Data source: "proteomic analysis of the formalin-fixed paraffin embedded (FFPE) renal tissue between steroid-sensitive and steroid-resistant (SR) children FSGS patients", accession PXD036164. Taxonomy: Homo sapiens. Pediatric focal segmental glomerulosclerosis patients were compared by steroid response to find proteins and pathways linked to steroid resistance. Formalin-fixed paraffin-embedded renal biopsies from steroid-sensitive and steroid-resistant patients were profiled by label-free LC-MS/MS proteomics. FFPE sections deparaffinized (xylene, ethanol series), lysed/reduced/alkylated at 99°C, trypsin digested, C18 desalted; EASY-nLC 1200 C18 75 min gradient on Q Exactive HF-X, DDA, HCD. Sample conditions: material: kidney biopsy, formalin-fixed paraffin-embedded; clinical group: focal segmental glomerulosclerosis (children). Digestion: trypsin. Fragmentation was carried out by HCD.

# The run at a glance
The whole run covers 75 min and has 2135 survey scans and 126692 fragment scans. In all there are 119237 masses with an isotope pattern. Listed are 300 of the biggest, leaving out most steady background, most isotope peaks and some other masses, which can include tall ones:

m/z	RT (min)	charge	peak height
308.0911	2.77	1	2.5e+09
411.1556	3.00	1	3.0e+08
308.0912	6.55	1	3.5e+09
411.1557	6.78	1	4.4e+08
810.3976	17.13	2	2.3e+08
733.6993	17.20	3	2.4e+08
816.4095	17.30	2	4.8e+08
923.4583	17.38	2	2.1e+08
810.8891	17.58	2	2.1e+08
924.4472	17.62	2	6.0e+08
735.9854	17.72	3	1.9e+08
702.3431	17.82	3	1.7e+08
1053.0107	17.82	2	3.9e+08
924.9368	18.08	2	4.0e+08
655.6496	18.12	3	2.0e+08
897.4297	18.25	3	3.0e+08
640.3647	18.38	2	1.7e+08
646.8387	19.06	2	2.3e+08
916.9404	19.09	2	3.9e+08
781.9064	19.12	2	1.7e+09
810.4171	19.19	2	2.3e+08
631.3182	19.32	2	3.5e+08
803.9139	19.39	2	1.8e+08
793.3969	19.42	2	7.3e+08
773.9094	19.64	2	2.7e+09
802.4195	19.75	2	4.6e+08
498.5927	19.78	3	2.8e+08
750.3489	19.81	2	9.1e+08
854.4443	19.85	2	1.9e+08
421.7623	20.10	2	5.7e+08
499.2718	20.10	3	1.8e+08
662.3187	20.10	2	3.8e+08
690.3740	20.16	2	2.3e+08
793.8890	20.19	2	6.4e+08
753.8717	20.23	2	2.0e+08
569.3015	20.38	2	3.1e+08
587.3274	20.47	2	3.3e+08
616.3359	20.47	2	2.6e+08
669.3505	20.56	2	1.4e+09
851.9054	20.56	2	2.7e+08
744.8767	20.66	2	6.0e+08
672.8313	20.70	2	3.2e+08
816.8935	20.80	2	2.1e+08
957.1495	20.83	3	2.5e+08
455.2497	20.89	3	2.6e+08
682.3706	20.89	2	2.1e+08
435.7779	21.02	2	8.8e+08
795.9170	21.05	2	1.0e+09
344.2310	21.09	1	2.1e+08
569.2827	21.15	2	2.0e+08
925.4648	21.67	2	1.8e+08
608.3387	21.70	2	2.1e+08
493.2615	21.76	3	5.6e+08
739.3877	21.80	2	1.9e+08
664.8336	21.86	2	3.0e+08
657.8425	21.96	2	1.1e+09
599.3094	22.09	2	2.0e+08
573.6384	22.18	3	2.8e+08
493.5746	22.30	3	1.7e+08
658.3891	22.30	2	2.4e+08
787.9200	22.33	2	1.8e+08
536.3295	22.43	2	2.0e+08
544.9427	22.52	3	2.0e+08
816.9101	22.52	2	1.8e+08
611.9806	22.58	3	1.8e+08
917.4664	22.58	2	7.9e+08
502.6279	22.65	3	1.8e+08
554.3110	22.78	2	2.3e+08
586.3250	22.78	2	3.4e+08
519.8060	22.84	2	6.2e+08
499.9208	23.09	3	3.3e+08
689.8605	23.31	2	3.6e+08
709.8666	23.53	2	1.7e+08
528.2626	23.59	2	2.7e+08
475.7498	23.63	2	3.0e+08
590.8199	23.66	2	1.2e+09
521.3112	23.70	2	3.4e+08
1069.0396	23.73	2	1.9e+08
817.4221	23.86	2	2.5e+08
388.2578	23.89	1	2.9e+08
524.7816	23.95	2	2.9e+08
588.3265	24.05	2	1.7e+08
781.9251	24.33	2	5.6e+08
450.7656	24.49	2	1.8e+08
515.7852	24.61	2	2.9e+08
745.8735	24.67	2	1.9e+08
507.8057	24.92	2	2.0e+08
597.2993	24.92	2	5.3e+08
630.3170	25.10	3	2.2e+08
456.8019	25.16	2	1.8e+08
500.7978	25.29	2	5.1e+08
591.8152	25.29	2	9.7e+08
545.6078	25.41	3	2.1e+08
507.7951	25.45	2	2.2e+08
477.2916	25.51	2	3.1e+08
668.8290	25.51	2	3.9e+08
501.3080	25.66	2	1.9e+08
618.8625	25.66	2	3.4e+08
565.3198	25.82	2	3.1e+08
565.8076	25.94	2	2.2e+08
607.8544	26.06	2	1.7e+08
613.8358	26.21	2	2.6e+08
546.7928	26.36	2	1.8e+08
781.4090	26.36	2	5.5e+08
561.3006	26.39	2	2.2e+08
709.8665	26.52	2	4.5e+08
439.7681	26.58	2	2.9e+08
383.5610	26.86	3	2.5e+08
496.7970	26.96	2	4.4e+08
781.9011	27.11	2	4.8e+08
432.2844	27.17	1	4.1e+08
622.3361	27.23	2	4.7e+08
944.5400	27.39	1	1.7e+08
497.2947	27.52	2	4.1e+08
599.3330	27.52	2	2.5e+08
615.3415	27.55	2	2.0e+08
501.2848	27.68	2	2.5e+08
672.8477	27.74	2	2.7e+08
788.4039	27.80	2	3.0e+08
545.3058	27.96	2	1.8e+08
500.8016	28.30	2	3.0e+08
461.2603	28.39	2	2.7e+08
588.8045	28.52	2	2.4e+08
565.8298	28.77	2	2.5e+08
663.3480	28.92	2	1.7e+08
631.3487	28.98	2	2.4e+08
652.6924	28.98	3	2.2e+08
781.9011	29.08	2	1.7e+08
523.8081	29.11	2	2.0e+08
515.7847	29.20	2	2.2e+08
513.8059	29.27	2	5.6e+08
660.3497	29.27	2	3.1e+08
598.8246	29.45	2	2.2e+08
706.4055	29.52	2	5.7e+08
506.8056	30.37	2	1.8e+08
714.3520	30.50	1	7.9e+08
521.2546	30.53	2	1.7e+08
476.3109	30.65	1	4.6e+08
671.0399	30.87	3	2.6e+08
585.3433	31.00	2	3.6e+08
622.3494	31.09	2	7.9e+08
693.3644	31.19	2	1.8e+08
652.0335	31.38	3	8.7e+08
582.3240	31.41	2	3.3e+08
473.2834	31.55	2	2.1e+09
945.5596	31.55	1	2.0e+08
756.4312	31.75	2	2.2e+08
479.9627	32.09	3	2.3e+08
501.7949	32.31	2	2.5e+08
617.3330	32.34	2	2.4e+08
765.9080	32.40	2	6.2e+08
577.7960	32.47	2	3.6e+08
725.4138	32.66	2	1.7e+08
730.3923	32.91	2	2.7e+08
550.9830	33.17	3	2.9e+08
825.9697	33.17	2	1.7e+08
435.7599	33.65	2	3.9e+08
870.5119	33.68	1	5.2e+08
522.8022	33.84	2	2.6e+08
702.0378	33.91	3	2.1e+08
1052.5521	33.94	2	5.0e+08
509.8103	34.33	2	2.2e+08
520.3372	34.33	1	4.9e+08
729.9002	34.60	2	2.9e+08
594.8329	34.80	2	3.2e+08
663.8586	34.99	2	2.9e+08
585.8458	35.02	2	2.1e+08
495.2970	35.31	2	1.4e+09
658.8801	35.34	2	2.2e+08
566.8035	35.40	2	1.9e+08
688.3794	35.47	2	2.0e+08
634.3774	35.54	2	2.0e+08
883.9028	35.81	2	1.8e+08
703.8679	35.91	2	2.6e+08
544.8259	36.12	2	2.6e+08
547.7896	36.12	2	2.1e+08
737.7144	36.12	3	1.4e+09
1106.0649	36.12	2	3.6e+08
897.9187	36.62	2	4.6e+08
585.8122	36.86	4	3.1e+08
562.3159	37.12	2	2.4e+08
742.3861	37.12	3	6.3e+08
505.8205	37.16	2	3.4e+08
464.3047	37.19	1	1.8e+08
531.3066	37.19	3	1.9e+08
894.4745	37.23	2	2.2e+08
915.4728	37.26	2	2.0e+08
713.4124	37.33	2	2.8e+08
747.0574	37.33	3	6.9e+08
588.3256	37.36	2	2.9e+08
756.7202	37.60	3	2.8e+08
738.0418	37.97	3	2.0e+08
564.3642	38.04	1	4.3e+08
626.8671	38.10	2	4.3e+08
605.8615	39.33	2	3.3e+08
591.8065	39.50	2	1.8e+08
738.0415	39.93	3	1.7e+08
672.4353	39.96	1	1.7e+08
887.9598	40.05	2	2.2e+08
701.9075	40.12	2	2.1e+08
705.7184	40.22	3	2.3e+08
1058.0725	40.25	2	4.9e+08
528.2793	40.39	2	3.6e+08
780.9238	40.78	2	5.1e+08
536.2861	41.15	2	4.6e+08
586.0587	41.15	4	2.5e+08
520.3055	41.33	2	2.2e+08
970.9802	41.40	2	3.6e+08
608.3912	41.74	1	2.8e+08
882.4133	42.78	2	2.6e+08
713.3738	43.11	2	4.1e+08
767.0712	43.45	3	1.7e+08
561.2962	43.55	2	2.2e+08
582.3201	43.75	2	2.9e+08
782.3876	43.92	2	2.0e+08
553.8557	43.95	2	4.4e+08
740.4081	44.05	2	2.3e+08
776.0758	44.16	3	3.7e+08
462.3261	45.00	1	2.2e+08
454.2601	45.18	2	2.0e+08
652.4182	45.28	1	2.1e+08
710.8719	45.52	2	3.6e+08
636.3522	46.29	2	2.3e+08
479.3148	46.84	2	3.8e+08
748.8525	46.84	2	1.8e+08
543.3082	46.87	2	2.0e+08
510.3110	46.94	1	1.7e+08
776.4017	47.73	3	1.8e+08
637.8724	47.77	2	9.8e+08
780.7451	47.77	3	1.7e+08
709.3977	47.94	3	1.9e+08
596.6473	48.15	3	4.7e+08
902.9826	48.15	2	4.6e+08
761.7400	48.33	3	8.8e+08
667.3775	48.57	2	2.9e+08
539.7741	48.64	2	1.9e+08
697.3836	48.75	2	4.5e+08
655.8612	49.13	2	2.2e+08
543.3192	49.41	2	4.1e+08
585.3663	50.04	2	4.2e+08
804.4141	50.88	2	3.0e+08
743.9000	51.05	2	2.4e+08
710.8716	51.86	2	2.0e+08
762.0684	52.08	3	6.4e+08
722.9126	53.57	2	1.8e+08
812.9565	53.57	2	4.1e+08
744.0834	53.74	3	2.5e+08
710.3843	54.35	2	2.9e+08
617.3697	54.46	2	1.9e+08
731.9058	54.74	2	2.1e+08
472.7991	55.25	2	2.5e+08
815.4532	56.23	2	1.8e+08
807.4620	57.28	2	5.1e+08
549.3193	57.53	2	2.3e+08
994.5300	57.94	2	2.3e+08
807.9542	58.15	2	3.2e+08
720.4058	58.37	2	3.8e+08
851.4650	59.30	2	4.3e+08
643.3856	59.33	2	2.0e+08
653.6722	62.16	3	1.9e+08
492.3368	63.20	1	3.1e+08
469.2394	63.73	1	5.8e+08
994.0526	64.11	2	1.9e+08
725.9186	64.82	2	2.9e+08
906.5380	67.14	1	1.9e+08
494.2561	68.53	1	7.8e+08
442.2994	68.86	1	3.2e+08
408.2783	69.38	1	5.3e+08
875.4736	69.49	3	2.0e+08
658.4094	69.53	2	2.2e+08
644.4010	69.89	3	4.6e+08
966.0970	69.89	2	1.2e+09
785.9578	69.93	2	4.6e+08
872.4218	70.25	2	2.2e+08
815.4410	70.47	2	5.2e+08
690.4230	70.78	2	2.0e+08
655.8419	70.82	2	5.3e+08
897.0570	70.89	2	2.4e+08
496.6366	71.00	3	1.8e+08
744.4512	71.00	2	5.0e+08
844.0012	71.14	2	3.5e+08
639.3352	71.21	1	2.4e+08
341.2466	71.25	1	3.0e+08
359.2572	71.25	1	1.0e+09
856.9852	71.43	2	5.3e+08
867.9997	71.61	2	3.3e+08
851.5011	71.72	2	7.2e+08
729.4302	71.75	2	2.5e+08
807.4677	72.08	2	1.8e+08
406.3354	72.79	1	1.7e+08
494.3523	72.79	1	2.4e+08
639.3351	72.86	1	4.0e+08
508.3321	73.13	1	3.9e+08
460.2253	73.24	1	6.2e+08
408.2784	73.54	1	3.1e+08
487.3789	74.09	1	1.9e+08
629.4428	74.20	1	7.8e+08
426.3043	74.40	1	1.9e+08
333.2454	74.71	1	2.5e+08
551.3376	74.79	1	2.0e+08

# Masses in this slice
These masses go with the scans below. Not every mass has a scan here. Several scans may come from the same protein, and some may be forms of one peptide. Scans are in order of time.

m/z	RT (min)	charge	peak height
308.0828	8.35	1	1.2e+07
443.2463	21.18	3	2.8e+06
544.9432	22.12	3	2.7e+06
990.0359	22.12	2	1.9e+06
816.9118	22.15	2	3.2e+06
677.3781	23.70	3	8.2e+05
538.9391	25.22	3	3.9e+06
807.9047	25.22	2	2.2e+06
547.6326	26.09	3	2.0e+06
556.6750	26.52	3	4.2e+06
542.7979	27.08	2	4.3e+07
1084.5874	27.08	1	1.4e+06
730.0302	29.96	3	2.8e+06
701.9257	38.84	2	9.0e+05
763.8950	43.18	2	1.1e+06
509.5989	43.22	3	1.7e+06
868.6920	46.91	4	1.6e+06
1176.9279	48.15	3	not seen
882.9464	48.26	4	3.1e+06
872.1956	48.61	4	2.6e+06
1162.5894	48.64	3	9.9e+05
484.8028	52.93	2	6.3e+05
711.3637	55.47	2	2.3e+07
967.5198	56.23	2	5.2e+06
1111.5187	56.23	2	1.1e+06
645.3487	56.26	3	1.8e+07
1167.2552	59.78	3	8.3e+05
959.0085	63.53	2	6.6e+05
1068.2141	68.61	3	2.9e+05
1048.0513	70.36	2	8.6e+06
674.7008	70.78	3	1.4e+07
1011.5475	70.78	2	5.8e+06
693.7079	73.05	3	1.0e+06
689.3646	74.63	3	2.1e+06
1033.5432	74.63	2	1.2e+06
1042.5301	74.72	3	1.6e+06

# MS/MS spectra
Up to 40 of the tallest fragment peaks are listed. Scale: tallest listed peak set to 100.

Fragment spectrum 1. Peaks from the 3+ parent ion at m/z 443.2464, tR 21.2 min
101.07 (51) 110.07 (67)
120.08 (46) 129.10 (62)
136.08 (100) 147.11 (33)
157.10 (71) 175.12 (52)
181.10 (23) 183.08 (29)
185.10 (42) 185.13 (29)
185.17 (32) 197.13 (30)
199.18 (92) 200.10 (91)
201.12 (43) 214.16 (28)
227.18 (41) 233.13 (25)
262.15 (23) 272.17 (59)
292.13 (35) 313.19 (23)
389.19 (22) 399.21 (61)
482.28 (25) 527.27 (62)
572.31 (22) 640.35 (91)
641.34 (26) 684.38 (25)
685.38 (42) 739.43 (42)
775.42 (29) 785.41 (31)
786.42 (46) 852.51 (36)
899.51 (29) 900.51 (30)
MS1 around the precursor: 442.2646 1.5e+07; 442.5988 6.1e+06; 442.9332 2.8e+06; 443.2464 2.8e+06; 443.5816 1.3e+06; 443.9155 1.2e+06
Fragment ions: {"y1 +R": 175.12, "y2 +S": 262.15, "y3 +H": 399.21, "y3²⁺": 200.10, "y4 +Q": 527.27, "y5 +L": 640.35, "y6 +V": 739.43, "y7 +L": 852.51, "y9²⁺ +YQ": 572.31, "a2": 157.10, "internal-YQ": 292.13, "immonium Q": 101.07, "immonium H": 110.07, "immonium Y": 136.08}
Assignment: SPYQLVLQHSR (firm, 99%)

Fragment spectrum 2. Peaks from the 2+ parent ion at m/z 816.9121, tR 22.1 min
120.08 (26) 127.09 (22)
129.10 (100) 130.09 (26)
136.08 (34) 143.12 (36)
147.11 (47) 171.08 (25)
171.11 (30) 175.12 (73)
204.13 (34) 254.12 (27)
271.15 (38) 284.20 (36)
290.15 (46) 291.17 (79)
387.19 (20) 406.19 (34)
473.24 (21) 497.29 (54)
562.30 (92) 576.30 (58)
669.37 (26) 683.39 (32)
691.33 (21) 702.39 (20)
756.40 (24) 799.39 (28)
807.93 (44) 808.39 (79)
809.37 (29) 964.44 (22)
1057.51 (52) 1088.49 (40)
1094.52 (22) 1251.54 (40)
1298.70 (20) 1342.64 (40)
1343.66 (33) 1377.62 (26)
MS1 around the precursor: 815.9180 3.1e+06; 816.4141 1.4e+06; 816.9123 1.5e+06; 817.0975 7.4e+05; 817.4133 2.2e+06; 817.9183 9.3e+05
Fragment ions: {"y1 +K": 147.11, "y2 +G": 204.13, "y3 +S": 291.17, "y4 +D": 406.19, "y6 +GL": 576.30, "y7 +D": 691.33, "y9 +SW": 964.44, "b2 +NR": 271.15, "b6": 669.37, "b7 +S": 756.40, "b9 +WD": 1057.51, "b12 +GLD": 1342.64, "y1-H2O": 129.10, "y1-NH3": 130.09, "b2-NH3": 254.12, "p-NH3²⁺": 808.39}
Assignment: NRPTSISWDGLDSGK (firm, 99%)

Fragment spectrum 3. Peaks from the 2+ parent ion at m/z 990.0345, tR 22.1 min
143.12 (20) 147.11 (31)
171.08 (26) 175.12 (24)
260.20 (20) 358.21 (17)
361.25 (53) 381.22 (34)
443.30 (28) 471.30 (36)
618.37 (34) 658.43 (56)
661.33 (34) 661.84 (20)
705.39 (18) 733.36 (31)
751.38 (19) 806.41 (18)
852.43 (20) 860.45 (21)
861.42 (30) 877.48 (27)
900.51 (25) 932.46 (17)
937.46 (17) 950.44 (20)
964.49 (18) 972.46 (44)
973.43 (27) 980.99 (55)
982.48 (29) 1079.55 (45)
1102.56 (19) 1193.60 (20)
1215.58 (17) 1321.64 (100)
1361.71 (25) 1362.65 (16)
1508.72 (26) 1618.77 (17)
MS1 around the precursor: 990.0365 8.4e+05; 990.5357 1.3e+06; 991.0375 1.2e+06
Fragment ions: {"y1 +K": 147.11, "y2 +I": 260.20, "y3 +T": 361.25, "y8": 900.51, "y10 +SD": 1102.56, "y13 +STA": 1361.71, "b3 +K[+14.0157]SQ": 358.21, "b4 +I": 471.30, "b5 +F": 618.37, "b6 +S": 705.39, "b8 +TA": 877.48, "b9 +S": 964.49, "b10 +D": 1079.55, "b11 +N": 1193.60, "b12 +Q": 1321.64, "b12²⁺": 661.33, "b8-NH3": 860.45}
Assignment: K[+14.0157]SQIFSTASDNQPTVTIK (good, 90%)

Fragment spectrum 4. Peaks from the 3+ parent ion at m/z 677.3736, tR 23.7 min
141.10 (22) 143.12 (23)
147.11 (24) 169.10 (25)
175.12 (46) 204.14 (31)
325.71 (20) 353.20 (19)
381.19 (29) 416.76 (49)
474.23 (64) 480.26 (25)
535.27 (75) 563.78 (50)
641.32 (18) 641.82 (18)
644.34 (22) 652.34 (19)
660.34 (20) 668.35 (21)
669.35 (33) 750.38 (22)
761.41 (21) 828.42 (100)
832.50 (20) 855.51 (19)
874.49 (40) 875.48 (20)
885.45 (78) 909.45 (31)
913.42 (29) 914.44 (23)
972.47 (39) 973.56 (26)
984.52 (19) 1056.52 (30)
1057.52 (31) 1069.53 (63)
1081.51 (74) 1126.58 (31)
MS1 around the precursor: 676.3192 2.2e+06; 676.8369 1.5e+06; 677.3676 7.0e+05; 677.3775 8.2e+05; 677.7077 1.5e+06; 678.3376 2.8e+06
Fragment ions: {"y1 +R": 175.12, "y7": 913.42, "y9 +PA": 1081.51, "y11²⁺ +TV": 641.32, "b6²⁺": 325.71, "b8-H2O": 832.50, "b8-H2O²⁺": 416.76, "y11²⁺ M+1": 641.82}
Assignment: K[+14.0157]VTHAVVTVPAYFNDAQR (tentative, 40%)

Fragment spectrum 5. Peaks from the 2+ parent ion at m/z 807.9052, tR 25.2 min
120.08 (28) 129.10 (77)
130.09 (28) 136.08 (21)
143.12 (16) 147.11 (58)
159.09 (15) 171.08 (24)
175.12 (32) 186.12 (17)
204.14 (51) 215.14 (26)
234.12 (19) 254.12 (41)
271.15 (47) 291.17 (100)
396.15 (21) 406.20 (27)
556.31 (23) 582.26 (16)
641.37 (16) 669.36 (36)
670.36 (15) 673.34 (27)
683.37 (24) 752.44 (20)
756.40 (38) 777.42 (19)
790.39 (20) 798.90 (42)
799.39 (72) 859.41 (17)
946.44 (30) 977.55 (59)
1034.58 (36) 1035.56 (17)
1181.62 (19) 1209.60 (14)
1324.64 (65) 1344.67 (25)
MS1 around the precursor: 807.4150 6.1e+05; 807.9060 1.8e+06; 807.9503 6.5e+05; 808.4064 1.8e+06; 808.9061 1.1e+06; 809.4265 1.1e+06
Against scan 2, the neutral mass is about 18.01 Da lighter. The peaks in common include scan 2's b2, b6, b7, y1, y2, y3 and y4. Moved by the same mass: scan 2's b12 to 1324.64, y9 to 946.44.
Fragment ions: {"y1 +K": 147.11, "y2 +G": 204.14, "y3 +S": 291.17, "y4 +D": 406.20, "y8": 859.41, "y9 +S": 946.44, "y13": 1344.67, "b2 +NR": 271.15, "b6": 669.36, "b7 +S": 756.40, "b11": 1209.60, "b12 +D": 1324.64, "y1-H2O": 129.10, "y1-NH3": 130.09, "y2-H2O": 186.12, "b2-NH3": 254.12, "a6": 641.37, "p-H2O²⁺": 798.90, "p-NH3²⁺": 799.39, "immonium W": 159.09}
Assignment: NRPTSISWD[-18.0106]GLDSGK (good, 85%)

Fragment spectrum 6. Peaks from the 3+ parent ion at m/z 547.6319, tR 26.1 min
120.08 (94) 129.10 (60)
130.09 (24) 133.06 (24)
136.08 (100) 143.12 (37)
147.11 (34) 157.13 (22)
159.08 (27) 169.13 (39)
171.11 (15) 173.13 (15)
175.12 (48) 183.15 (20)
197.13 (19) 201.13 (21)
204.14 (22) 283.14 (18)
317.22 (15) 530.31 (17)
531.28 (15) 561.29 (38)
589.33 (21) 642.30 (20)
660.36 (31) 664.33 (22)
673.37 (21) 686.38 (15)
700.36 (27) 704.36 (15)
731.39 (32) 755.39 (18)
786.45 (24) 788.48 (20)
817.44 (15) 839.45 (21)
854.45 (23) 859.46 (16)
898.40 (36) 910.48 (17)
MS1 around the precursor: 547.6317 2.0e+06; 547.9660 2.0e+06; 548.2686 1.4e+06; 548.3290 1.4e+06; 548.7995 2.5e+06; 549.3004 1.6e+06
Fragment ions: {"y1 +K": 147.11, "y2 +G": 204.14, "y3 +L": 317.22, "y5 +DE": 561.29, "y6 +V": 660.36, "y7 +A": 731.39, "y9 +GA": 859.46, "b8": 839.45, "b9 +A": 910.48, "y1-H2O": 129.10, "y1-NH3": 130.09, "b5-H2O": 530.31, "a2": 183.15, "immonium Y": 136.08}
Assignment: PLHVTYAGAAVDELGK (firm, 99%)

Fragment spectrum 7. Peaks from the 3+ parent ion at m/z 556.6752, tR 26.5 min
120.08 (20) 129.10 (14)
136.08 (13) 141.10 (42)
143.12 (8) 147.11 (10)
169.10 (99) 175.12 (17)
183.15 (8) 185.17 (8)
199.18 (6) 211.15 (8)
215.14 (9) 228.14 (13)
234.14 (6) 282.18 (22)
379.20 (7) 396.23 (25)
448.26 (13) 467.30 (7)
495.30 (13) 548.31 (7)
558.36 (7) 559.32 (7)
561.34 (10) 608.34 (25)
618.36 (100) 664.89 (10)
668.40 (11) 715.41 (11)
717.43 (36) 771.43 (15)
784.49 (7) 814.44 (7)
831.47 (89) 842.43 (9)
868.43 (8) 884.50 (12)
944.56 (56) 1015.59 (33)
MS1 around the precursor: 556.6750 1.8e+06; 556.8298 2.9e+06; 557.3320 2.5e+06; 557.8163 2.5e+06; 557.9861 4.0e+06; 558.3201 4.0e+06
Fragment ions: {"y1 +K": 147.11, "y2 +S": 234.14, "y7": 784.49, "b6": 771.43, "b7 +I": 884.50, "y1-H2O": 129.10, "y6-NH3": 668.40}
Assignment: K[+14.0157]KELEEIVQPIISK (speculative, 15%); KK[+14.0157]ELEEIVQPIISK (speculative, 10%)
Localization is not certain.

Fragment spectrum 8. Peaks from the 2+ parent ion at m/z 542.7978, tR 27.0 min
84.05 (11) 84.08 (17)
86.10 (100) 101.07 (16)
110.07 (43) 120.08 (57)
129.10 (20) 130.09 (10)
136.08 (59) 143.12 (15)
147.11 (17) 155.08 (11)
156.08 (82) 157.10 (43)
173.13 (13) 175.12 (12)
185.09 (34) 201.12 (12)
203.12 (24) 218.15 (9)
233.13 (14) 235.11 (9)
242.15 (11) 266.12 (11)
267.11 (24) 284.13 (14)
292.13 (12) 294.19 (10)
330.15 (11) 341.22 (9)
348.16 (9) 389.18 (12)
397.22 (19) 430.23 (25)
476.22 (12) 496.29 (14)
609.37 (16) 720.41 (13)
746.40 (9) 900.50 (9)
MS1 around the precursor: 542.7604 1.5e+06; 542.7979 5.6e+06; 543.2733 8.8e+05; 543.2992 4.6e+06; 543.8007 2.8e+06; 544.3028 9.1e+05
Against scan 1, this peptide measures about 243.14 Da lighter. Shifted by that mass: that scan's y3 to 156.08 (y1 here), y4 to 284.13 (y2 here), y5 to 397.22 (y3 here), y6 to 496.29 (y4 here), y7 to 609.37 (y5 here).
Fragment ions: {"y1 +H": 156.08, "y2 +Q": 284.13, "y3 +L": 397.22, "y4 +V": 496.29, "y5 +L": 609.37, "y7 +YQ": 900.50, "b2 +SP": 185.09, "b3 +Y": 348.16, "b4 +Q": 476.22, "y2-H2O": 266.12, "y2-NH3": 267.11, "y6-NH3": 720.41, "b3-H2O": 330.15, "a2": 157.10, "internal-QL": 242.15, "internal-YQ": 292.13, "internal-QLV": 341.22, "internal-PYQ": 389.18, "immonium Q-NH3": 84.05, "immonium L/I": 86.10, "immonium Q": 101.07, "immonium H": 110.07, "immonium Y": 136.08}
Assignment: SPYQLVLQH (firm, 99%)

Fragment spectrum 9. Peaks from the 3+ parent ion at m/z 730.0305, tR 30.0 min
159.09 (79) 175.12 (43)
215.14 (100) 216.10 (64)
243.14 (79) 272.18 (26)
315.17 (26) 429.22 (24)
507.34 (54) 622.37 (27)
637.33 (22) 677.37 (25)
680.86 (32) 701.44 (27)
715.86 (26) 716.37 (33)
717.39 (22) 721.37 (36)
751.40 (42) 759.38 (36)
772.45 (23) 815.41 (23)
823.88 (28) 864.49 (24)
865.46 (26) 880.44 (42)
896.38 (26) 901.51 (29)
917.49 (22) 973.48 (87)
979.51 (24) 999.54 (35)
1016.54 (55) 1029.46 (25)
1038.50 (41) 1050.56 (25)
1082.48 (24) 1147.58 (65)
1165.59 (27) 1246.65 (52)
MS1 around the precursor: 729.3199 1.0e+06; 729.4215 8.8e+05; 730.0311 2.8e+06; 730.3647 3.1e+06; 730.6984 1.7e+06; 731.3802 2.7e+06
Fragment ions: {"y4": 507.34, "y5 +D": 622.37, "y6 +E": 751.40, "y7 +I": 864.49, "y8 +D": 979.51, "y9 +A": 1050.56, "y10 +D": 1165.59, "y12²⁺ +HQ": 715.86, "y13²⁺ +S": 759.38, "y14²⁺ +E": 823.88, "y15²⁺ +L": 880.44, "y16²⁺ +W": 973.48, "b2 +IE": 243.14, "b3 +W": 429.22, "y10-H2O": 1147.58, "a2": 215.14, "immonium W": 159.09}
Assignment: IEWLESHQDADIEDFK[+14.0157]AK (fair, 65%); IEWLESHQDADIEDFKAK[+14.0157] (speculative, 15%)
Localization is not certain.

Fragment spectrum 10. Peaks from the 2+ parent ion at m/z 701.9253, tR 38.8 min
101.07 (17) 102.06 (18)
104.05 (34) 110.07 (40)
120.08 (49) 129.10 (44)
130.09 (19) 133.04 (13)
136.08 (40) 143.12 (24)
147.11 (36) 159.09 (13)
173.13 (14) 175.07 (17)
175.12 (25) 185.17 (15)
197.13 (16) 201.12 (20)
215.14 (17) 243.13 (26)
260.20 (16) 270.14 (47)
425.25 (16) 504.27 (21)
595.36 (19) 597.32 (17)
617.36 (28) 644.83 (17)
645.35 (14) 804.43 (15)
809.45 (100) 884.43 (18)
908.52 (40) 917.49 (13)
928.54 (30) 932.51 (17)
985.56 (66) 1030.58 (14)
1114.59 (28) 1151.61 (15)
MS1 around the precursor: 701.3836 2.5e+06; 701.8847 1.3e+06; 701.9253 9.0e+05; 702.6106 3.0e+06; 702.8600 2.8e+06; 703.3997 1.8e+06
Fragment ions: no ion series assigned
Assignment: unknown

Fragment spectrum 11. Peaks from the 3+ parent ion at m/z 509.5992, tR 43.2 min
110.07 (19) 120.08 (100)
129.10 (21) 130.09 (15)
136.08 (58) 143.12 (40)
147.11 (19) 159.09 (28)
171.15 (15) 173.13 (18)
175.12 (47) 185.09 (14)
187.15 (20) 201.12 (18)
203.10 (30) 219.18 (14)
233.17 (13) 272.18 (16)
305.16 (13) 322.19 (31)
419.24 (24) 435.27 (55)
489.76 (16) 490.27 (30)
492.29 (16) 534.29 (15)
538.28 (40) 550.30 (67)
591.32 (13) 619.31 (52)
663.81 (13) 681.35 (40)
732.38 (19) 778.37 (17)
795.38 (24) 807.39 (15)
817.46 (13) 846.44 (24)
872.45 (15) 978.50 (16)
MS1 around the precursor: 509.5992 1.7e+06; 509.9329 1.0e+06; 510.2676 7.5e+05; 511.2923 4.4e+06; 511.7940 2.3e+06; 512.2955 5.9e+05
Fragment ions: {"y1 +R": 175.12, "y2 +F": 322.19, "y3 +L": 435.27, "y4 +D": 550.30, "y5 +M": 681.35, "y6 +N": 795.38, "b4": 490.27, "b5 +E": 619.31, "b7 +LN": 846.44, "y2-NH3": 305.16, "y6-NH3": 778.37, "immonium F": 120.08}
Assignment: AK[+14.0157]FEELNMDLFR (tentative, 60%); AKFE[+14.0157]ELNMDLFR (speculative, 25%)
Localization is not certain.

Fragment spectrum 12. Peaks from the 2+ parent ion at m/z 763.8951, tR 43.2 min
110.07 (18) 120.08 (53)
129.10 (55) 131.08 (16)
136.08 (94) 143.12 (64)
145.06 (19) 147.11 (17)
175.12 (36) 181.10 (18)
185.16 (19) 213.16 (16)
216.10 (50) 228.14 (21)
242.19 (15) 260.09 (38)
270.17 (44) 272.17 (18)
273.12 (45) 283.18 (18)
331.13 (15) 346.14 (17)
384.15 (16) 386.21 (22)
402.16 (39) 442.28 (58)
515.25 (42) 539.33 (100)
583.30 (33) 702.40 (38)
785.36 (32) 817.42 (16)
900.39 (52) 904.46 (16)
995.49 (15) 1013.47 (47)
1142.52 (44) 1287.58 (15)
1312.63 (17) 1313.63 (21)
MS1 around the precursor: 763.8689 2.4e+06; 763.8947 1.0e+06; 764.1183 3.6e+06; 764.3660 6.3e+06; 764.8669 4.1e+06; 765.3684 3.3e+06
Fragment ions: {"y1 +R": 175.12, "y10": 1313.63, "immonium F": 120.08}
Assignment: AK[+14.0157]FEELNMDLFR (speculative, 35%)

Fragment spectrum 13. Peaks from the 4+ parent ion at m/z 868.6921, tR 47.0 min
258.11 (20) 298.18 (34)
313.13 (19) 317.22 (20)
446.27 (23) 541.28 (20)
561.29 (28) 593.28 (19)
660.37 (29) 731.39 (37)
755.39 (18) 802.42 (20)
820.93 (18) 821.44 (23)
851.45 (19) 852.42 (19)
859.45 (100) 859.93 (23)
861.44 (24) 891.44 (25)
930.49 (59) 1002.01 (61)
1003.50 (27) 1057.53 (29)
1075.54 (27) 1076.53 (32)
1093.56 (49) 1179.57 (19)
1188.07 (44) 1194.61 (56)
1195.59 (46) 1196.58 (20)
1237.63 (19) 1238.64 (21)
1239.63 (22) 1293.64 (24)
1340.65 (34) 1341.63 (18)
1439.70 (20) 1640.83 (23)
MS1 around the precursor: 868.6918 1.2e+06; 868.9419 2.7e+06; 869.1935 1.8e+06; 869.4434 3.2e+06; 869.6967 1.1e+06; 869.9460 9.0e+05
Against scan 6, the neutral mass is about 1830.87 Da heavier. Shared peaks include scan 6's y3, y5, y6, y7 and y9.
Fragment ions: {"y3 +LGK": 317.22, "y4 +E": 446.27, "y5 +D": 561.29, "y6 +V": 660.37, "y7 +A": 731.39, "y8 +A": 802.42, "y9 +G": 859.45, "y10 +A": 930.49, "y11 +Y": 1093.56, "y12 +T": 1194.61, "y16²⁺": 820.93, "y19²⁺ +PQH": 1002.01, "y22²⁺ +DEQ": 1188.07, "y23²⁺ +V": 1237.63, "b5": 541.28, "b12": 1341.63, "y11-H2O": 1075.54, "y11-NH3": 1076.53, "y20-NH3²⁺": 1057.53, "y22-NH3²⁺": 1179.57, "y24-NH3²⁺": 1293.64, "b3-H2O": 313.13, "b8-H2O": 851.45, "b8-NH3": 852.42, "internal-QE": 258.11, "internal-PLS": 298.18}
Assignment: WSGPLSLQEVDEQPQHPLHVTYAGAAVDELGK (firm, 99%)

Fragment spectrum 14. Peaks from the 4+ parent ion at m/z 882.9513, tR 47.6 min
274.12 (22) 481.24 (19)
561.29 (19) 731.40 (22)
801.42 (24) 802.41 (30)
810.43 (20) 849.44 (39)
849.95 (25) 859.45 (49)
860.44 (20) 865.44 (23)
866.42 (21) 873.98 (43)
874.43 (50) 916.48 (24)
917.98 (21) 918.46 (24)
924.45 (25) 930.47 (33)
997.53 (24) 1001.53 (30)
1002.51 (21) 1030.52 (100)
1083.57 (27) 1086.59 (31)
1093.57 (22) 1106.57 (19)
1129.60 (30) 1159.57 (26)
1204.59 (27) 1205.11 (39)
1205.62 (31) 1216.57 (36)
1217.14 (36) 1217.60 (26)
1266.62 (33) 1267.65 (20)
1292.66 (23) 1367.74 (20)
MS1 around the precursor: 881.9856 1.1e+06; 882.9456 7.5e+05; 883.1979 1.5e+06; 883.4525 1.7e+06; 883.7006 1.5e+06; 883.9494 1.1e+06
Fragment ions: {"y5": 561.29, "y7 +AV": 731.40, "y9 +GA": 859.45, "y10 +A": 930.47, "y11 +Y": 1093.57, "y16²⁺": 849.44, "y17²⁺ +H": 917.98, "y19²⁺ +PQ": 1030.52, "b2 +WS": 274.12, "b20-NH3²⁺": 1159.57}
Assignment: WSGPLSLQEVDEQPQHPLH[+57.0215]VTYAGAAVDELGK (speculative, 35%)

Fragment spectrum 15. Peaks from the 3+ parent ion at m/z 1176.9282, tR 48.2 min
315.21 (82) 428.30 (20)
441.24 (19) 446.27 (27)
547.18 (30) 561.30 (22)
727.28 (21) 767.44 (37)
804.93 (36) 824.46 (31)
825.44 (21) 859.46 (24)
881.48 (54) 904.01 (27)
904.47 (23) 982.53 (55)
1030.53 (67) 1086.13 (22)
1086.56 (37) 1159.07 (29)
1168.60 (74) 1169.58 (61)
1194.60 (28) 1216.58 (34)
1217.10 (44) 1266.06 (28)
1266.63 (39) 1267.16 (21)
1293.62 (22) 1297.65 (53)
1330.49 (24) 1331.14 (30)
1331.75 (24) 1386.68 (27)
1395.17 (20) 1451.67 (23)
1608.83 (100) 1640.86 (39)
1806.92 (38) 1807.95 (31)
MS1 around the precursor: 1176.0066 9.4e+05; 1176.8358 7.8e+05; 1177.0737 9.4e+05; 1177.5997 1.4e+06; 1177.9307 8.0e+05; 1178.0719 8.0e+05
Fragment ions: {"y4": 446.27, "y5 +D": 561.30, "y9": 859.46, "y12 +TYA": 1194.60, "y16": 1640.86, "y19²⁺ +PQH[+57.0215]": 1030.53, "y21²⁺ +EQ": 1159.07, "y22²⁺ +D": 1216.58, "b13-H2O": 1451.67}
Assignment: WSGPLSLQEVDEQPQH[+57.0215]PLHVTYAGAAVDELGK (speculative, 35%)

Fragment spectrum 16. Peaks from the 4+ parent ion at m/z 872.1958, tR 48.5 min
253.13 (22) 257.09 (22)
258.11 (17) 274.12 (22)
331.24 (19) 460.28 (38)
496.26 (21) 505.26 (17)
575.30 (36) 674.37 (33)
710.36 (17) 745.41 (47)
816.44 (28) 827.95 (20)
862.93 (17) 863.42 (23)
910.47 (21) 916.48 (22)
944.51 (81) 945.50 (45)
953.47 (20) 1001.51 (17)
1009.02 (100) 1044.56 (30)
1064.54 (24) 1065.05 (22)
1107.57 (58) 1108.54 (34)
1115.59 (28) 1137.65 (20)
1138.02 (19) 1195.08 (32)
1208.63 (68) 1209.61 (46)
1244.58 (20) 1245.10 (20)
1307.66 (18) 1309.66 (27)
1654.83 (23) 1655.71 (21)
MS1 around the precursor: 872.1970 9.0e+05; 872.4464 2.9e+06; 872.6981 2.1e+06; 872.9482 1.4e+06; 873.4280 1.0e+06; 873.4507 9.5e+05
Fragment ions: {"y3 +LGK[+14.0157]": 331.24, "y4 +E": 460.28, "y5 +D": 575.30, "y6 +V": 674.37, "y7 +A": 745.41, "y8 +A": 816.44, "y10 +AG": 944.51, "y11 +Y": 1107.57, "y12 +T": 1208.63, "y13 +V": 1307.66, "y16²⁺ +PLH": 827.95, "y19²⁺ +PQH": 1009.02, "y22²⁺ +DEQ": 1195.08, "y26³⁺": 953.47, "b2 +WS": 274.12, "y20-NH3²⁺": 1064.54, "internal-QE": 258.11}
Assignment: WSGPLSLQEVDEQPQHPLHVTYAGAAVDELGK[+14.0157] (speculative, 20%); WSGPLSLQEVDEQPQHPLHVTYAGAAVDE[+14.0157]LGK (speculative, 15%)
Localization is not certain.

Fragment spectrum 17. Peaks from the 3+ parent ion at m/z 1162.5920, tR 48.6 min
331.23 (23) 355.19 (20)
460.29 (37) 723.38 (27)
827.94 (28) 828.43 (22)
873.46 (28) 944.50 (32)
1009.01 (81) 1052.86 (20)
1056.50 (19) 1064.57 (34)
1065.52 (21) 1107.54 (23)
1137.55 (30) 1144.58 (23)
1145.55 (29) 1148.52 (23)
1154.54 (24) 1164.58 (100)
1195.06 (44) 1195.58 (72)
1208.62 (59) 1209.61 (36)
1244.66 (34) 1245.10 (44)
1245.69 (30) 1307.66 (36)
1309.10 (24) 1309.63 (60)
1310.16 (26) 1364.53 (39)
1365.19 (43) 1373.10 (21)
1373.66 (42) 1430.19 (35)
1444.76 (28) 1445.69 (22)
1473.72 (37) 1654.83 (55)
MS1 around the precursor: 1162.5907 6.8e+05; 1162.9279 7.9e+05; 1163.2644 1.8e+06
Fragment ions: no ion series assigned
Assignment: unknown

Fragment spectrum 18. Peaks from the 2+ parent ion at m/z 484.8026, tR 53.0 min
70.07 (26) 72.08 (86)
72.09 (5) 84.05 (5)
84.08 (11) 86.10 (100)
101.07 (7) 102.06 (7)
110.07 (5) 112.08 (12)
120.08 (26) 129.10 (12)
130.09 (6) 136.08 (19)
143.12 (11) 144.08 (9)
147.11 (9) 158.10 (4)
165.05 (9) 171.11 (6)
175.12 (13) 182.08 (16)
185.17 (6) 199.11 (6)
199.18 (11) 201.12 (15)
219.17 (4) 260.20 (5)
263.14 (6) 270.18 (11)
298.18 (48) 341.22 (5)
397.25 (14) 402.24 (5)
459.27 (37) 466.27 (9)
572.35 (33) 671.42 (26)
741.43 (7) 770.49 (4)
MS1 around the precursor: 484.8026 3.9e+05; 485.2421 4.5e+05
Fragment ions: {"y1 +R": 175.12, "y3 +IN": 402.24, "y4 +G": 459.27, "y5 +L": 572.35, "y6 +V": 671.42, "y7 +V": 770.49, "b2 +[+27.9949]-GI": 199.11, "b3 +V": 298.18, "b4 +V": 397.25, "y1-NH3": 158.10, "a2": 171.11, "a3": 270.18, "immonium V": 72.08, "immonium L/I": 86.10}
Assignment: [+27.9949]-GIVVLGINR (good, 85%)

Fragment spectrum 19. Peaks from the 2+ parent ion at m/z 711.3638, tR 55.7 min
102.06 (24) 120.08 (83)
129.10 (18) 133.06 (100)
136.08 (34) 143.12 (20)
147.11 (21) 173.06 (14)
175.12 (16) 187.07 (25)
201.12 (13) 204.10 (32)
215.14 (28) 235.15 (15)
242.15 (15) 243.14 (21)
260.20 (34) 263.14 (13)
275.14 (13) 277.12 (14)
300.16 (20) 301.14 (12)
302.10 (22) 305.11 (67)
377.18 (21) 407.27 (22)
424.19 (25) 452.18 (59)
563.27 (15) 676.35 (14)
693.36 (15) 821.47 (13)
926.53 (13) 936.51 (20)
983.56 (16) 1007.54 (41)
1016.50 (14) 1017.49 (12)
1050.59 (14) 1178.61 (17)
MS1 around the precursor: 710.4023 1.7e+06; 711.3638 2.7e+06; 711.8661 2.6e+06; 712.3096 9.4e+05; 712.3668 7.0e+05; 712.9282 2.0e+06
Fragment ions: {"y1 +K": 147.11, "y3 +IF": 407.27, "y7": 821.47, "y8 +D": 936.51, "y9 +A": 1007.54, "b2 +GD": 173.06, "b3 +E": 302.10, "y1-H2O": 129.10, "internal-LAD": 300.16, "immonium E": 102.06, "immonium F": 120.08}
Assignment: GDELADSALE[+14.0157]IFK (fair, 80%)

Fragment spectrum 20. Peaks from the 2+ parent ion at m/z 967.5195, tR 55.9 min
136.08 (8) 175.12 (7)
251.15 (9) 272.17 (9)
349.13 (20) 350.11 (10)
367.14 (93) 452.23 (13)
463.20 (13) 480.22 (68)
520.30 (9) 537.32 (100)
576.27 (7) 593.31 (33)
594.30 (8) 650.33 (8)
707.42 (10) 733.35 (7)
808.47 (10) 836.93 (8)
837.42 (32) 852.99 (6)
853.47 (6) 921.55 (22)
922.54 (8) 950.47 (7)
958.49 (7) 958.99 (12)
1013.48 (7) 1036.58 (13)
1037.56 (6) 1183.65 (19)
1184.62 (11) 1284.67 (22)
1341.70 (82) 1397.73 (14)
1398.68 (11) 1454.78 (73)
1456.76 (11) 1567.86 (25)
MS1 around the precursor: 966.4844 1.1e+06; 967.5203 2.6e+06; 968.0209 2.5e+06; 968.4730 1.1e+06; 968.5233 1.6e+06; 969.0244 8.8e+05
Fragment ions: {"y1 +R": 175.12, "y2 +P": 272.17, "y5 +PPA": 537.32, "y7 +GI": 707.42, "y8 +T": 808.47, "y9 +L": 921.55, "y10 +D": 1036.58, "y11 +F": 1183.65, "y12 +T": 1284.67, "y13 +G": 1341.70, "y14 +L": 1454.78, "y15 +L": 1567.86, "y16²⁺ +H": 852.99, "b3 +DNH": 367.14, "b4 +L": 480.22, "b5 +L": 593.31, "b6 +G": 650.33, "b9 +TFD": 1013.48, "b13": 1397.73, "y5-NH3": 520.30, "b3-H2O": 349.13, "b3-NH3": 350.11, "b4-NH3": 463.20, "b5-NH3": 576.27, "b7-H2O": 733.35, "a4": 452.23, "p-H2O²⁺": 958.49, "p-NH3²⁺": 958.99, "internal-HL": 251.15}
Assignment: DNHLLGTFDLTGIPPAPR (firm, 99%)

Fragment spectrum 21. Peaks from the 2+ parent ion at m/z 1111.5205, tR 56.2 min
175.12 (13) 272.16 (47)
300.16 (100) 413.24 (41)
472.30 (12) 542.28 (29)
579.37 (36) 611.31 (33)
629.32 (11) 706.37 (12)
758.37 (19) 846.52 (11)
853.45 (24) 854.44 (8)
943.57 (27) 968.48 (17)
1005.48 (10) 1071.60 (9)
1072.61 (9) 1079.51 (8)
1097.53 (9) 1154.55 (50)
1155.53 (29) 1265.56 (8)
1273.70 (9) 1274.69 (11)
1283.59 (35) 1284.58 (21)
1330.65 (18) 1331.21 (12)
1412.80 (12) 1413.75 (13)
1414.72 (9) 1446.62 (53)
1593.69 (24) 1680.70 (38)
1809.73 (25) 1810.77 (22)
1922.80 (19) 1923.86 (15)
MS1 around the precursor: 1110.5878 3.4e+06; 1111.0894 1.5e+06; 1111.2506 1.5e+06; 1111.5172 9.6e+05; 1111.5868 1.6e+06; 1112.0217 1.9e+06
Fragment ions: {"y1 +R": 175.12, "y6": 706.37, "y7 +F": 853.45, "y8 +D": 968.48, "y9 +E": 1097.53, "y10 +G": 1154.55, "y11 +E": 1283.59, "y12 +Y": 1446.62, "y13 +F": 1593.69, "b2 +[+57.0215]-IE": 300.16, "b3 +I": 413.24, "b4 +E": 542.28, "b5 +S": 629.32, "y4-H2O": 472.30, "y9-H2O": 1079.51, "y11-H2O": 1265.56, "b5-H2O": 611.31, "b6-H2O": 758.37, "a2": 272.16}
Assignment: [+57.0215]-IEIESFYEGEDFSETLTR (fair, 75%)

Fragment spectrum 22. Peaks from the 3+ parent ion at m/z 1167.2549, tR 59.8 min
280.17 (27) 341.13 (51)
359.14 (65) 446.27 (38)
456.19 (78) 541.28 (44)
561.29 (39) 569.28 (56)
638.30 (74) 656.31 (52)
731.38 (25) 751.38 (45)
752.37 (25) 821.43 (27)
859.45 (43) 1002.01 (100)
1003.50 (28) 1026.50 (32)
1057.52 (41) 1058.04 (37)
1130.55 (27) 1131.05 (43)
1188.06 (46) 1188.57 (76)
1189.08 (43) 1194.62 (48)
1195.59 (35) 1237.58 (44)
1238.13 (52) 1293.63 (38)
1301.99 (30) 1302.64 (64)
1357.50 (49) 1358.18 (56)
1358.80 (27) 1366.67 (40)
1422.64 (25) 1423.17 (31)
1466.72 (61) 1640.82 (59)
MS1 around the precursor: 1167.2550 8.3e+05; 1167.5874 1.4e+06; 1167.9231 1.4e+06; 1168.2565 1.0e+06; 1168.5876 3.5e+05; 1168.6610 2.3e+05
Fragment ions: {"y4": 446.27, "y5 +D": 561.29, "y9": 859.45, "y12 +TYA": 1194.62, "y19²⁺": 1002.01, "y21²⁺ +EQ": 1130.55, "y22²⁺ +D": 1188.06, "b3 +[+27.9949]-WSG": 359.14, "b4 +P": 456.19, "b5 +L": 569.28, "b6 +S": 656.31, "b9 +LQE": 1026.50, "y20-NH3²⁺": 1057.52, "y24-NH3²⁺": 1293.63, "b3-H2O": 341.13, "b6-H2O": 638.30, "b7-H2O": 751.38, "b21-NH3²⁺": 1195.59, "a5": 541.28, "y21²⁺ M+1": 1131.05, "y22²⁺ M+1": 1188.57}
Assignment: [+27.9949]-WSGPLSLQEVDEQPQHPLHVTYAGAAVDELGK (tentative, 40%)

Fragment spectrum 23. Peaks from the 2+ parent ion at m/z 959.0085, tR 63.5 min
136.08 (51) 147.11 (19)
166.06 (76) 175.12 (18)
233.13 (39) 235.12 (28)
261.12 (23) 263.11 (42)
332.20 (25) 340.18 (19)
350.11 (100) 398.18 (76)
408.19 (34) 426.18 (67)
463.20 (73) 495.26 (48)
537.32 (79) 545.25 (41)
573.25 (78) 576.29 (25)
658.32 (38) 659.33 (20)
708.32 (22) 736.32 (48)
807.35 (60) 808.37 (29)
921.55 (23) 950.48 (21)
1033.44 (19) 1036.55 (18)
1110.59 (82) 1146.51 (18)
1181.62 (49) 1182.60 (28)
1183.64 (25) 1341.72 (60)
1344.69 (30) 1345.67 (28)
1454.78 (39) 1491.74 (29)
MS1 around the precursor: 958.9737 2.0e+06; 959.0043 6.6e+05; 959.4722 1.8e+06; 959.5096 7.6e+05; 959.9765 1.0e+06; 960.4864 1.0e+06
Fragment ions: {"y1 +R": 175.12, "y5": 537.32, "y9": 921.55, "y11 +FD": 1183.64, "y13 +GT": 1341.72, "b3 +DN[-17.0265]H": 350.11, "b4 +L": 463.20, "b5 +L": 576.29, "p-NH3²⁺": 950.48}
Assignment: DN[-17.0265]HLLGTFDLTGIPPAPR (tentative, 40%)

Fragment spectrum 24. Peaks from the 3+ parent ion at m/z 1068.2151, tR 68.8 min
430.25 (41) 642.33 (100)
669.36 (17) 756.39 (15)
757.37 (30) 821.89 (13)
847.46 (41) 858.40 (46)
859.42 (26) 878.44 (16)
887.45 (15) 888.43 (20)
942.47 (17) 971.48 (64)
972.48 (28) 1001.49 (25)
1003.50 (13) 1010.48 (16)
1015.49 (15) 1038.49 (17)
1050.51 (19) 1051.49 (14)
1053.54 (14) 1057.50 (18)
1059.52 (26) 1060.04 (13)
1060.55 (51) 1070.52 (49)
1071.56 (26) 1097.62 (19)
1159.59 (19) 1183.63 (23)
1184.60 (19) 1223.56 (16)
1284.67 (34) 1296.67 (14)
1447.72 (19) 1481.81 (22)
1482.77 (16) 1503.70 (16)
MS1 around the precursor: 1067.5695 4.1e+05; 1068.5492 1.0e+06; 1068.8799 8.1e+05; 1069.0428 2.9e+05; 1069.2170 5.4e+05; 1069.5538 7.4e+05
Fragment ions: {"y4": 430.25, "y6 +PD": 642.33, "y8 +TD": 858.40, "y9 +L": 971.48, "y11 +LV": 1183.63, "y12 +T": 1284.67, "y13 +Y": 1447.72, "b6": 669.36, "b7 +S": 756.39, "b8 +W": 942.47, "b9 +D": 1057.50, "b15²⁺": 821.89, "b16²⁺ +L": 878.44, "b18²⁺ +YT": 1010.48, "y10-NH3": 1053.54, "b18-H2O²⁺": 1001.49}
Assignment: NRPTSISWDGLDSGK[+27.9949]LYTLVLTDPDAPSR (speculative, 35%)

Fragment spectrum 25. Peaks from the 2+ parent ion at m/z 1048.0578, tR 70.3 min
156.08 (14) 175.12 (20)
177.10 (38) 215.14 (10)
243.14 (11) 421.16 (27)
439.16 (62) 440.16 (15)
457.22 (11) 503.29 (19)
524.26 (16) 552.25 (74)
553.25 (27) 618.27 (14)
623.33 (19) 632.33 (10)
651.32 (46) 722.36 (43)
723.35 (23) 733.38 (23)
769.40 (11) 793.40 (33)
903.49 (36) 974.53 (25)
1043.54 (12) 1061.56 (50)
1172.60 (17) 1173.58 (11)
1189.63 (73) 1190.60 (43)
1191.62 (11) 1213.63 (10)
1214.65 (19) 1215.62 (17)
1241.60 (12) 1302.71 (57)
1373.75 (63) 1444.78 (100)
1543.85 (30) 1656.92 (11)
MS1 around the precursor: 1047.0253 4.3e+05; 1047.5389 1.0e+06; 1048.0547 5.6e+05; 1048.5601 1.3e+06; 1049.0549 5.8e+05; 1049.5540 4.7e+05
Fragment ions: {"y1 +R": 175.12, "y4 +TLN": 503.29, "y5 +E": 632.33, "y6 +T": 733.38, "y8 +GL": 903.49, "y9 +A": 974.53, "y10 +S": 1061.56, "y11 +Q": 1189.63, "y12 +I": 1302.71, "y13 +A": 1373.75, "y14 +A": 1444.78, "y15 +V": 1543.85, "y16 +L": 1656.92, "b3 +[+57.0215]-FSM[+15.9949]": 439.16, "b4 +L": 552.25, "b5 +V": 651.32, "b6 +A": 722.36, "b7 +A": 793.40, "y10-H2O": 1043.54, "y11-NH3": 1172.60, "b3-H2O": 421.16, "a1": 177.10, "a4": 524.26, "a5": 623.33, "internal-LT": 215.14}
Assignment: [+57.0215]-FSM[+15.9949]LVAAIQSAGLTETLNR (fair, 75%)

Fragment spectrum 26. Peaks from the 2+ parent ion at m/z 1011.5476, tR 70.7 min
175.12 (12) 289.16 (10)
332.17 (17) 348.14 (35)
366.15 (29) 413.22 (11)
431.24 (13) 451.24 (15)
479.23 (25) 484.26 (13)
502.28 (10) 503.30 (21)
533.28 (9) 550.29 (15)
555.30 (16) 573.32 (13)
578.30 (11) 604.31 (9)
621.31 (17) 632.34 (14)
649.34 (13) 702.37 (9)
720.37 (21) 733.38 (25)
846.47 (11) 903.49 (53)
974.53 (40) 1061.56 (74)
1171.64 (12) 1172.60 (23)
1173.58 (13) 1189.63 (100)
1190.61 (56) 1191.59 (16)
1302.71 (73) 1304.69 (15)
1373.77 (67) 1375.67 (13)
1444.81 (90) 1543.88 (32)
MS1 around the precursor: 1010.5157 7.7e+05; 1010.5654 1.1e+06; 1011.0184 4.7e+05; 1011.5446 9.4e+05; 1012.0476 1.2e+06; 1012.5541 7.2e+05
Fragment ions: {"y1 +R": 175.12, "y2 +N": 289.16, "y4 +TL": 503.30, "y5 +E": 632.34, "y6 +T": 733.38, "y7 +L": 846.47, "y8 +G": 903.49, "y9 +A": 974.53, "y10 +S": 1061.56, "y11 +Q": 1189.63, "y12 +I": 1302.71, "b3 +FSM": 366.15, "b4 +L": 479.23, "b5 +V": 578.30, "b6 +A": 649.34, "b7 +A": 720.37, "y11-NH3": 1172.60, "b3-H2O": 348.14, "b7-H2O": 702.37, "a4": 451.24, "internal-SML": 332.17, "internal-SMLV": 431.24}
Assignment: FSMLVAAIQSAGLTETLNR (firm, 99%)

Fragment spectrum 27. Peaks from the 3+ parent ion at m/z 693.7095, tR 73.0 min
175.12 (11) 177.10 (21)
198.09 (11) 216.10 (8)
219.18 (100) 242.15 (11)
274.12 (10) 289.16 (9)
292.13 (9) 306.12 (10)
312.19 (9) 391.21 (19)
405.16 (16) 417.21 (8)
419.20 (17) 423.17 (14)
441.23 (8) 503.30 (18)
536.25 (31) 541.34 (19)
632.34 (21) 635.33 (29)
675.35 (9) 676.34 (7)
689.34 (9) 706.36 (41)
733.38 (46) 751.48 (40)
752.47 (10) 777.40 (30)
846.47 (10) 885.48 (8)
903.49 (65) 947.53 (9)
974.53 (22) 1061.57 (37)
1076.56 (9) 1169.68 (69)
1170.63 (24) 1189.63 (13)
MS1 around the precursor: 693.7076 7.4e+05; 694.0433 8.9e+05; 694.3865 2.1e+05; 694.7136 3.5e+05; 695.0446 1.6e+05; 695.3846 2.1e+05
Relative to scan 26, this peptide measures about 57.03 Da heavier. The peaks in common include scan 26's y4, y5, y6, y7, y8, y9, y10 and y11. Moved by the same mass: scan 26's b3 to 423.17, b4 to 536.25, b5 to 635.33, b6 to 706.36, b7 to 777.40.
Fragment ions: {"y1 +R": 175.12, "y2 +N": 289.16, "y4 +TL": 503.30, "y5 +E": 632.34, "y6 +T": 733.38, "y7 +L": 846.47, "y8 +G": 903.49, "y9 +A": 974.53, "y10 +S": 1061.57, "y11 +Q": 1189.63, "b2 +[+57.0215]-FS": 292.13, "b3 +M": 423.17, "b4 +L": 536.25, "b5 +V": 635.33, "b6 +A": 706.36, "b7 +A": 777.40, "y8-H2O": 885.48, "b2-H2O": 274.12, "b3-H2O": 405.16, "a1": 177.10, "internal-QS-H2O": 198.09, "internal-QS": 216.10, "internal-IQ": 242.15}
Assignment: [+57.0215]-FSMLVAAIQSAGLTETLNR (fair, 70%)

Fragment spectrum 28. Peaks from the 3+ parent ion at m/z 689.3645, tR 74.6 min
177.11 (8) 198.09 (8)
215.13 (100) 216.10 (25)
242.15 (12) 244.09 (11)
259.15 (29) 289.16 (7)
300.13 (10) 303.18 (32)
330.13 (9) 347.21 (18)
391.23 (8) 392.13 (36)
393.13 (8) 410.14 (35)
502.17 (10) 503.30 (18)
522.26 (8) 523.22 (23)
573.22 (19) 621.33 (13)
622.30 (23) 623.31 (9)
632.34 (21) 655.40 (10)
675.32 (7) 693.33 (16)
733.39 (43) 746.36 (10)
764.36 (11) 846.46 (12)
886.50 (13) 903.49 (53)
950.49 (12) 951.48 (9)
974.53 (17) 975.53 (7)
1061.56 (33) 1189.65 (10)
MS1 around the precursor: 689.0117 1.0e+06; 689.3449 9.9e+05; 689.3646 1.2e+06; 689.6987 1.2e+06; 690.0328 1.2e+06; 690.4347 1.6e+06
Compared with scan 26, this peptide measures about 43.99 Da heavier. The peaks in common include that scan's y2, y4, y5, y6, y7, y8, y9 and y10. Moved by the same mass: that scan's b3 to 410.14, b4 to 523.22, b5 to 622.30, b6 to 693.33, b7 to 764.36.
Fragment ions: {"y2 +NR": 289.16, "y4 +TL": 503.30, "y5 +E": 632.34, "y6 +T": 733.39, "y7 +L": 846.46, "y8 +G": 903.49, "y9 +A": 974.53, "y10 +S": 1061.56, "b3 +[+27.9949]-FSM[+15.9949]": 410.14, "b4 +L": 523.22, "b5 +V": 622.30, "b6 +A": 693.33, "b7 +A": 764.36, "b3-H2O": 392.13, "b6-H2O": 675.32, "b7-H2O": 746.36, "internal-QS-H2O": 198.09, "internal-QS": 216.10, "internal-IQ": 242.15}
Assignment: [+27.9949]-FSM[+15.9949]LVAAIQSAGLTETLNR (good, 85%)

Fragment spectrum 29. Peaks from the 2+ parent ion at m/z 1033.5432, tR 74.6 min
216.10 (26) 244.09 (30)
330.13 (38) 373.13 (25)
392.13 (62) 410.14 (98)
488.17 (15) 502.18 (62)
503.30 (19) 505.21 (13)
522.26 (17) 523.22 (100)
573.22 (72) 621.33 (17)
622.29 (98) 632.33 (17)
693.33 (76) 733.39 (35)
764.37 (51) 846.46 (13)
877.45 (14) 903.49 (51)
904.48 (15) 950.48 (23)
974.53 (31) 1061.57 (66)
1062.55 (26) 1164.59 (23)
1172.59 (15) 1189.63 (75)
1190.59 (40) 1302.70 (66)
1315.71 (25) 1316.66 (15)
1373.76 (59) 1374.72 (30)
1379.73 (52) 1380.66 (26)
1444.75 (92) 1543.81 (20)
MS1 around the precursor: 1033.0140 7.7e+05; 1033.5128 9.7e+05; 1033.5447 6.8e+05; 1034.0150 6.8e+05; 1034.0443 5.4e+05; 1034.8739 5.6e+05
The same neutral mass as scan 28, at another charge and at about the same time. Shared peaks include scan 28's b7, y4, y5, y6, y7, y8, y9 and y10.
Fragment ions: {"y4": 503.30, "y5 +E": 632.33, "y6 +T": 733.39, "y7 +L": 846.46, "y8 +G": 903.49, "y9 +A": 974.53, "y10 +S": 1061.57, "y11 +Q": 1189.63, "y12 +I": 1302.70, "y13 +A": 1373.76, "y14 +A": 1444.75, "b3 +[+27.9949]-FSM[+15.9949]": 410.14, "b4 +L": 523.22, "b5 +V": 622.29, "b6 +A": 693.33, "b7 +A": 764.37, "b8 +I": 877.45, "y11-NH3": 1172.59, "b3-H2O": 392.13, "b4-H2O": 505.21, "b13-NH3": 1316.66, "internal-QS": 216.10}
Assignment: [+27.9949]-FSM[+15.9949]LVAAIQSAGLTETLNR (good, 90%)

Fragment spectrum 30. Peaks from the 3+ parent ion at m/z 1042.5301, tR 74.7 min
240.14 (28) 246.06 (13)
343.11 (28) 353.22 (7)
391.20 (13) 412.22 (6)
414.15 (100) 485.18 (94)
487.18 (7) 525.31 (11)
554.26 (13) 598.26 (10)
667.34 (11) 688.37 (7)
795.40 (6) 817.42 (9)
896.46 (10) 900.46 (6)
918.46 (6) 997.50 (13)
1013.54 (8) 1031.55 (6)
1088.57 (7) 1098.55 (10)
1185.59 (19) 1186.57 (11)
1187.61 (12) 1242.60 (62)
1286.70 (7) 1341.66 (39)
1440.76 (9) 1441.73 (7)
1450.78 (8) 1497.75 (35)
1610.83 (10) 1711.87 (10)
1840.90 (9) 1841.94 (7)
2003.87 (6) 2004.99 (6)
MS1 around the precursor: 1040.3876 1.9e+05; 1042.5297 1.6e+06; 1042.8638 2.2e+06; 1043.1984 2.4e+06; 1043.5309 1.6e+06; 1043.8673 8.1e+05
Fragment ions: {"y3 +TDR": 391.20, "y4 +Y": 554.26, "y5 +L": 667.34, "y6 +Q": 795.40, "y7 +T": 896.46, "y8 +T": 997.50, "y9 +T": 1098.55, "y10 +S": 1185.59, "y11 +G": 1242.60, "y12 +V": 1341.66, "y13 +V": 1440.76, "y14 +G": 1497.75, "y15 +L": 1610.83, "y16 +T": 1711.87, "b2 +[+27.9949]-GC[+57.0215]": 246.06, "b3 +P": 343.11, "b4 +A": 414.15, "b5 +A": 485.18, "b6 +L": 598.26, "internal-PAA": 240.14, "internal-PAAL": 353.22, "internal-PLSN": 412.22, "internal-PLSNL": 525.31, "internal-PLSNLY": 688.37}
Assignment: [+27.9949]-GC[+57.0215]PAALPLSNLYETLGVVGSTTTQLYTDR (good, 90%)

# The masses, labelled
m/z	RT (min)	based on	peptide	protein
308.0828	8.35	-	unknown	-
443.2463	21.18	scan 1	SPYQLVLQHSR	TGFBI
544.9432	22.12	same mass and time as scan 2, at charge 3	NRPTSISWDGLDSGK	PEBP1
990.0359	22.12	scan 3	K[+14.0157]SQIFSTASDNQPTVTIK	HSPA5
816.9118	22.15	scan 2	NRPTSISWDGLDSGK	PEBP1
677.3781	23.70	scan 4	K[+14.0157]VTHAVVTVPAYFNDAQR (only a guess)	HSPA5, if the peptide is right
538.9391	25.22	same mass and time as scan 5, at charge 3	NRPTSISWD[-18.0106]GLDSGK	PEBP1
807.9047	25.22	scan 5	NRPTSISWD[-18.0106]GLDSGK	PEBP1
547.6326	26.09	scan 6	PLHVTYAGAAVDELGK	PEBP1
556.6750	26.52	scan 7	K[+14.0157]KELEEIVQPIISK (only a guess)	HSPA5, if the peptide is right
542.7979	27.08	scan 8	SPYQLVLQH	TGFBI
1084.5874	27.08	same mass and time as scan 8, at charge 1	SPYQLVLQH	TGFBI
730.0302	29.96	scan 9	IEWLESHQDADIEDFK[+14.0157]AK (site uncertain)	HSPA5
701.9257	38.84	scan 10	unknown	-
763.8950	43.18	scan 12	AK[+14.0157]FEELNMDLFR (only a guess)	HSPA5, if the peptide is right
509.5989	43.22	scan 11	AK[+14.0157]FEELNMDLFR (site uncertain)	HSPA5
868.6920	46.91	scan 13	WSGPLSLQEVDEQPQHPLHVTYAGAAVDELGK	PEBP1
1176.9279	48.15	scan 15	WSGPLSLQEVDEQPQH[+57.0215]PLHVTYAGAAVDELGK (only a guess)	PEBP1, if the peptide is right
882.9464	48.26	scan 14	WSGPLSLQEVDEQPQHPLH[+57.0215]VTYAGAAVDELGK (only a guess)	PEBP1, if the peptide is right
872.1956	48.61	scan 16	WSGPLSLQEVDEQPQHPLHVTYAGAAVDELGK[+14.0157] (only a guess)	PEBP1, if the peptide is right
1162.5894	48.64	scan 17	unknown	-
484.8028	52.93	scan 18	[+27.9949]-GIVVLGINR	AUH
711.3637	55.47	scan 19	GDELADSALE[+14.0157]IFK (uncertain)	TGFBI, if the peptide is right
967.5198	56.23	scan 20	DNHLLGTFDLTGIPPAPR	HSPA5
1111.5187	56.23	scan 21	[+57.0215]-IEIESFYEGEDFSETLTR (uncertain)	HSPA5, if the peptide is right
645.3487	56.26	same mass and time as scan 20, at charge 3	DNHLLGTFDLTGIPPAPR	HSPA5
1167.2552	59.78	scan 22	[+27.9949]-WSGPLSLQEVDEQPQHPLHVTYAGAAVDELGK (only a guess)	PEBP1, if the peptide is right
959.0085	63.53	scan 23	DN[-17.0265]HLLGTFDLTGIPPAPR (only a guess)	HSPA5, if the peptide is right
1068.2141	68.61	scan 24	NRPTSISWDGLDSGK[+27.9949]LYTLVLTDPDAPSR (only a guess)	PEBP1, if the peptide is right
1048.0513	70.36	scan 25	[+57.0215]-FSM[+15.9949]LVAAIQSAGLTETLNR (uncertain)	TGFBI, if the peptide is right
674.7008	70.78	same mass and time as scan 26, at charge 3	FSMLVAAIQSAGLTETLNR	TGFBI
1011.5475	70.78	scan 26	FSMLVAAIQSAGLTETLNR	TGFBI
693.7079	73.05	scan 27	[+57.0215]-FSMLVAAIQSAGLTETLNR (uncertain)	TGFBI, if the peptide is right
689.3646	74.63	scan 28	[+27.9949]-FSM[+15.9949]LVAAIQSAGLTETLNR	TGFBI
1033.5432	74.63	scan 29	[+27.9949]-FSM[+15.9949]LVAAIQSAGLTETLNR	TGFBI
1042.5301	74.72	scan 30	[+27.9949]-GC[+57.0215]PAALPLSNLYETLGVVGSTTTQLYTDR	TGFBI

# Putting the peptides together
- Scans 1, 8, 26, 28, 29 and 30: 4 peptides of Transforming growth factor-beta-induced protein ig-h3 (TGFBI, Q15582). These scans cover residues 28-38, 96-124 and 515-533 of its 683 residues. Scans 19, 25 and 27 may belong here too.
- Scans 2, 5, 6 and 13: 3 peptides of Phosphatidylethanolamine-binding protein 1 (PEBP1, P30086). These scans cover residues 8-39 and 48-62 of its 187 residues. Scans 14, 15, 16, 22 and 24 may belong here too.
- Scans 3, 9, 11 and 20: 4 peptides of Endoplasmic reticulum chaperone BiP (HSPA5, P11021). These scans cover residues 325-336, 447-464, 475-492 and 602-619 of its 654 residues. Scans 4, 7, 12, 21 and 23 may belong here too.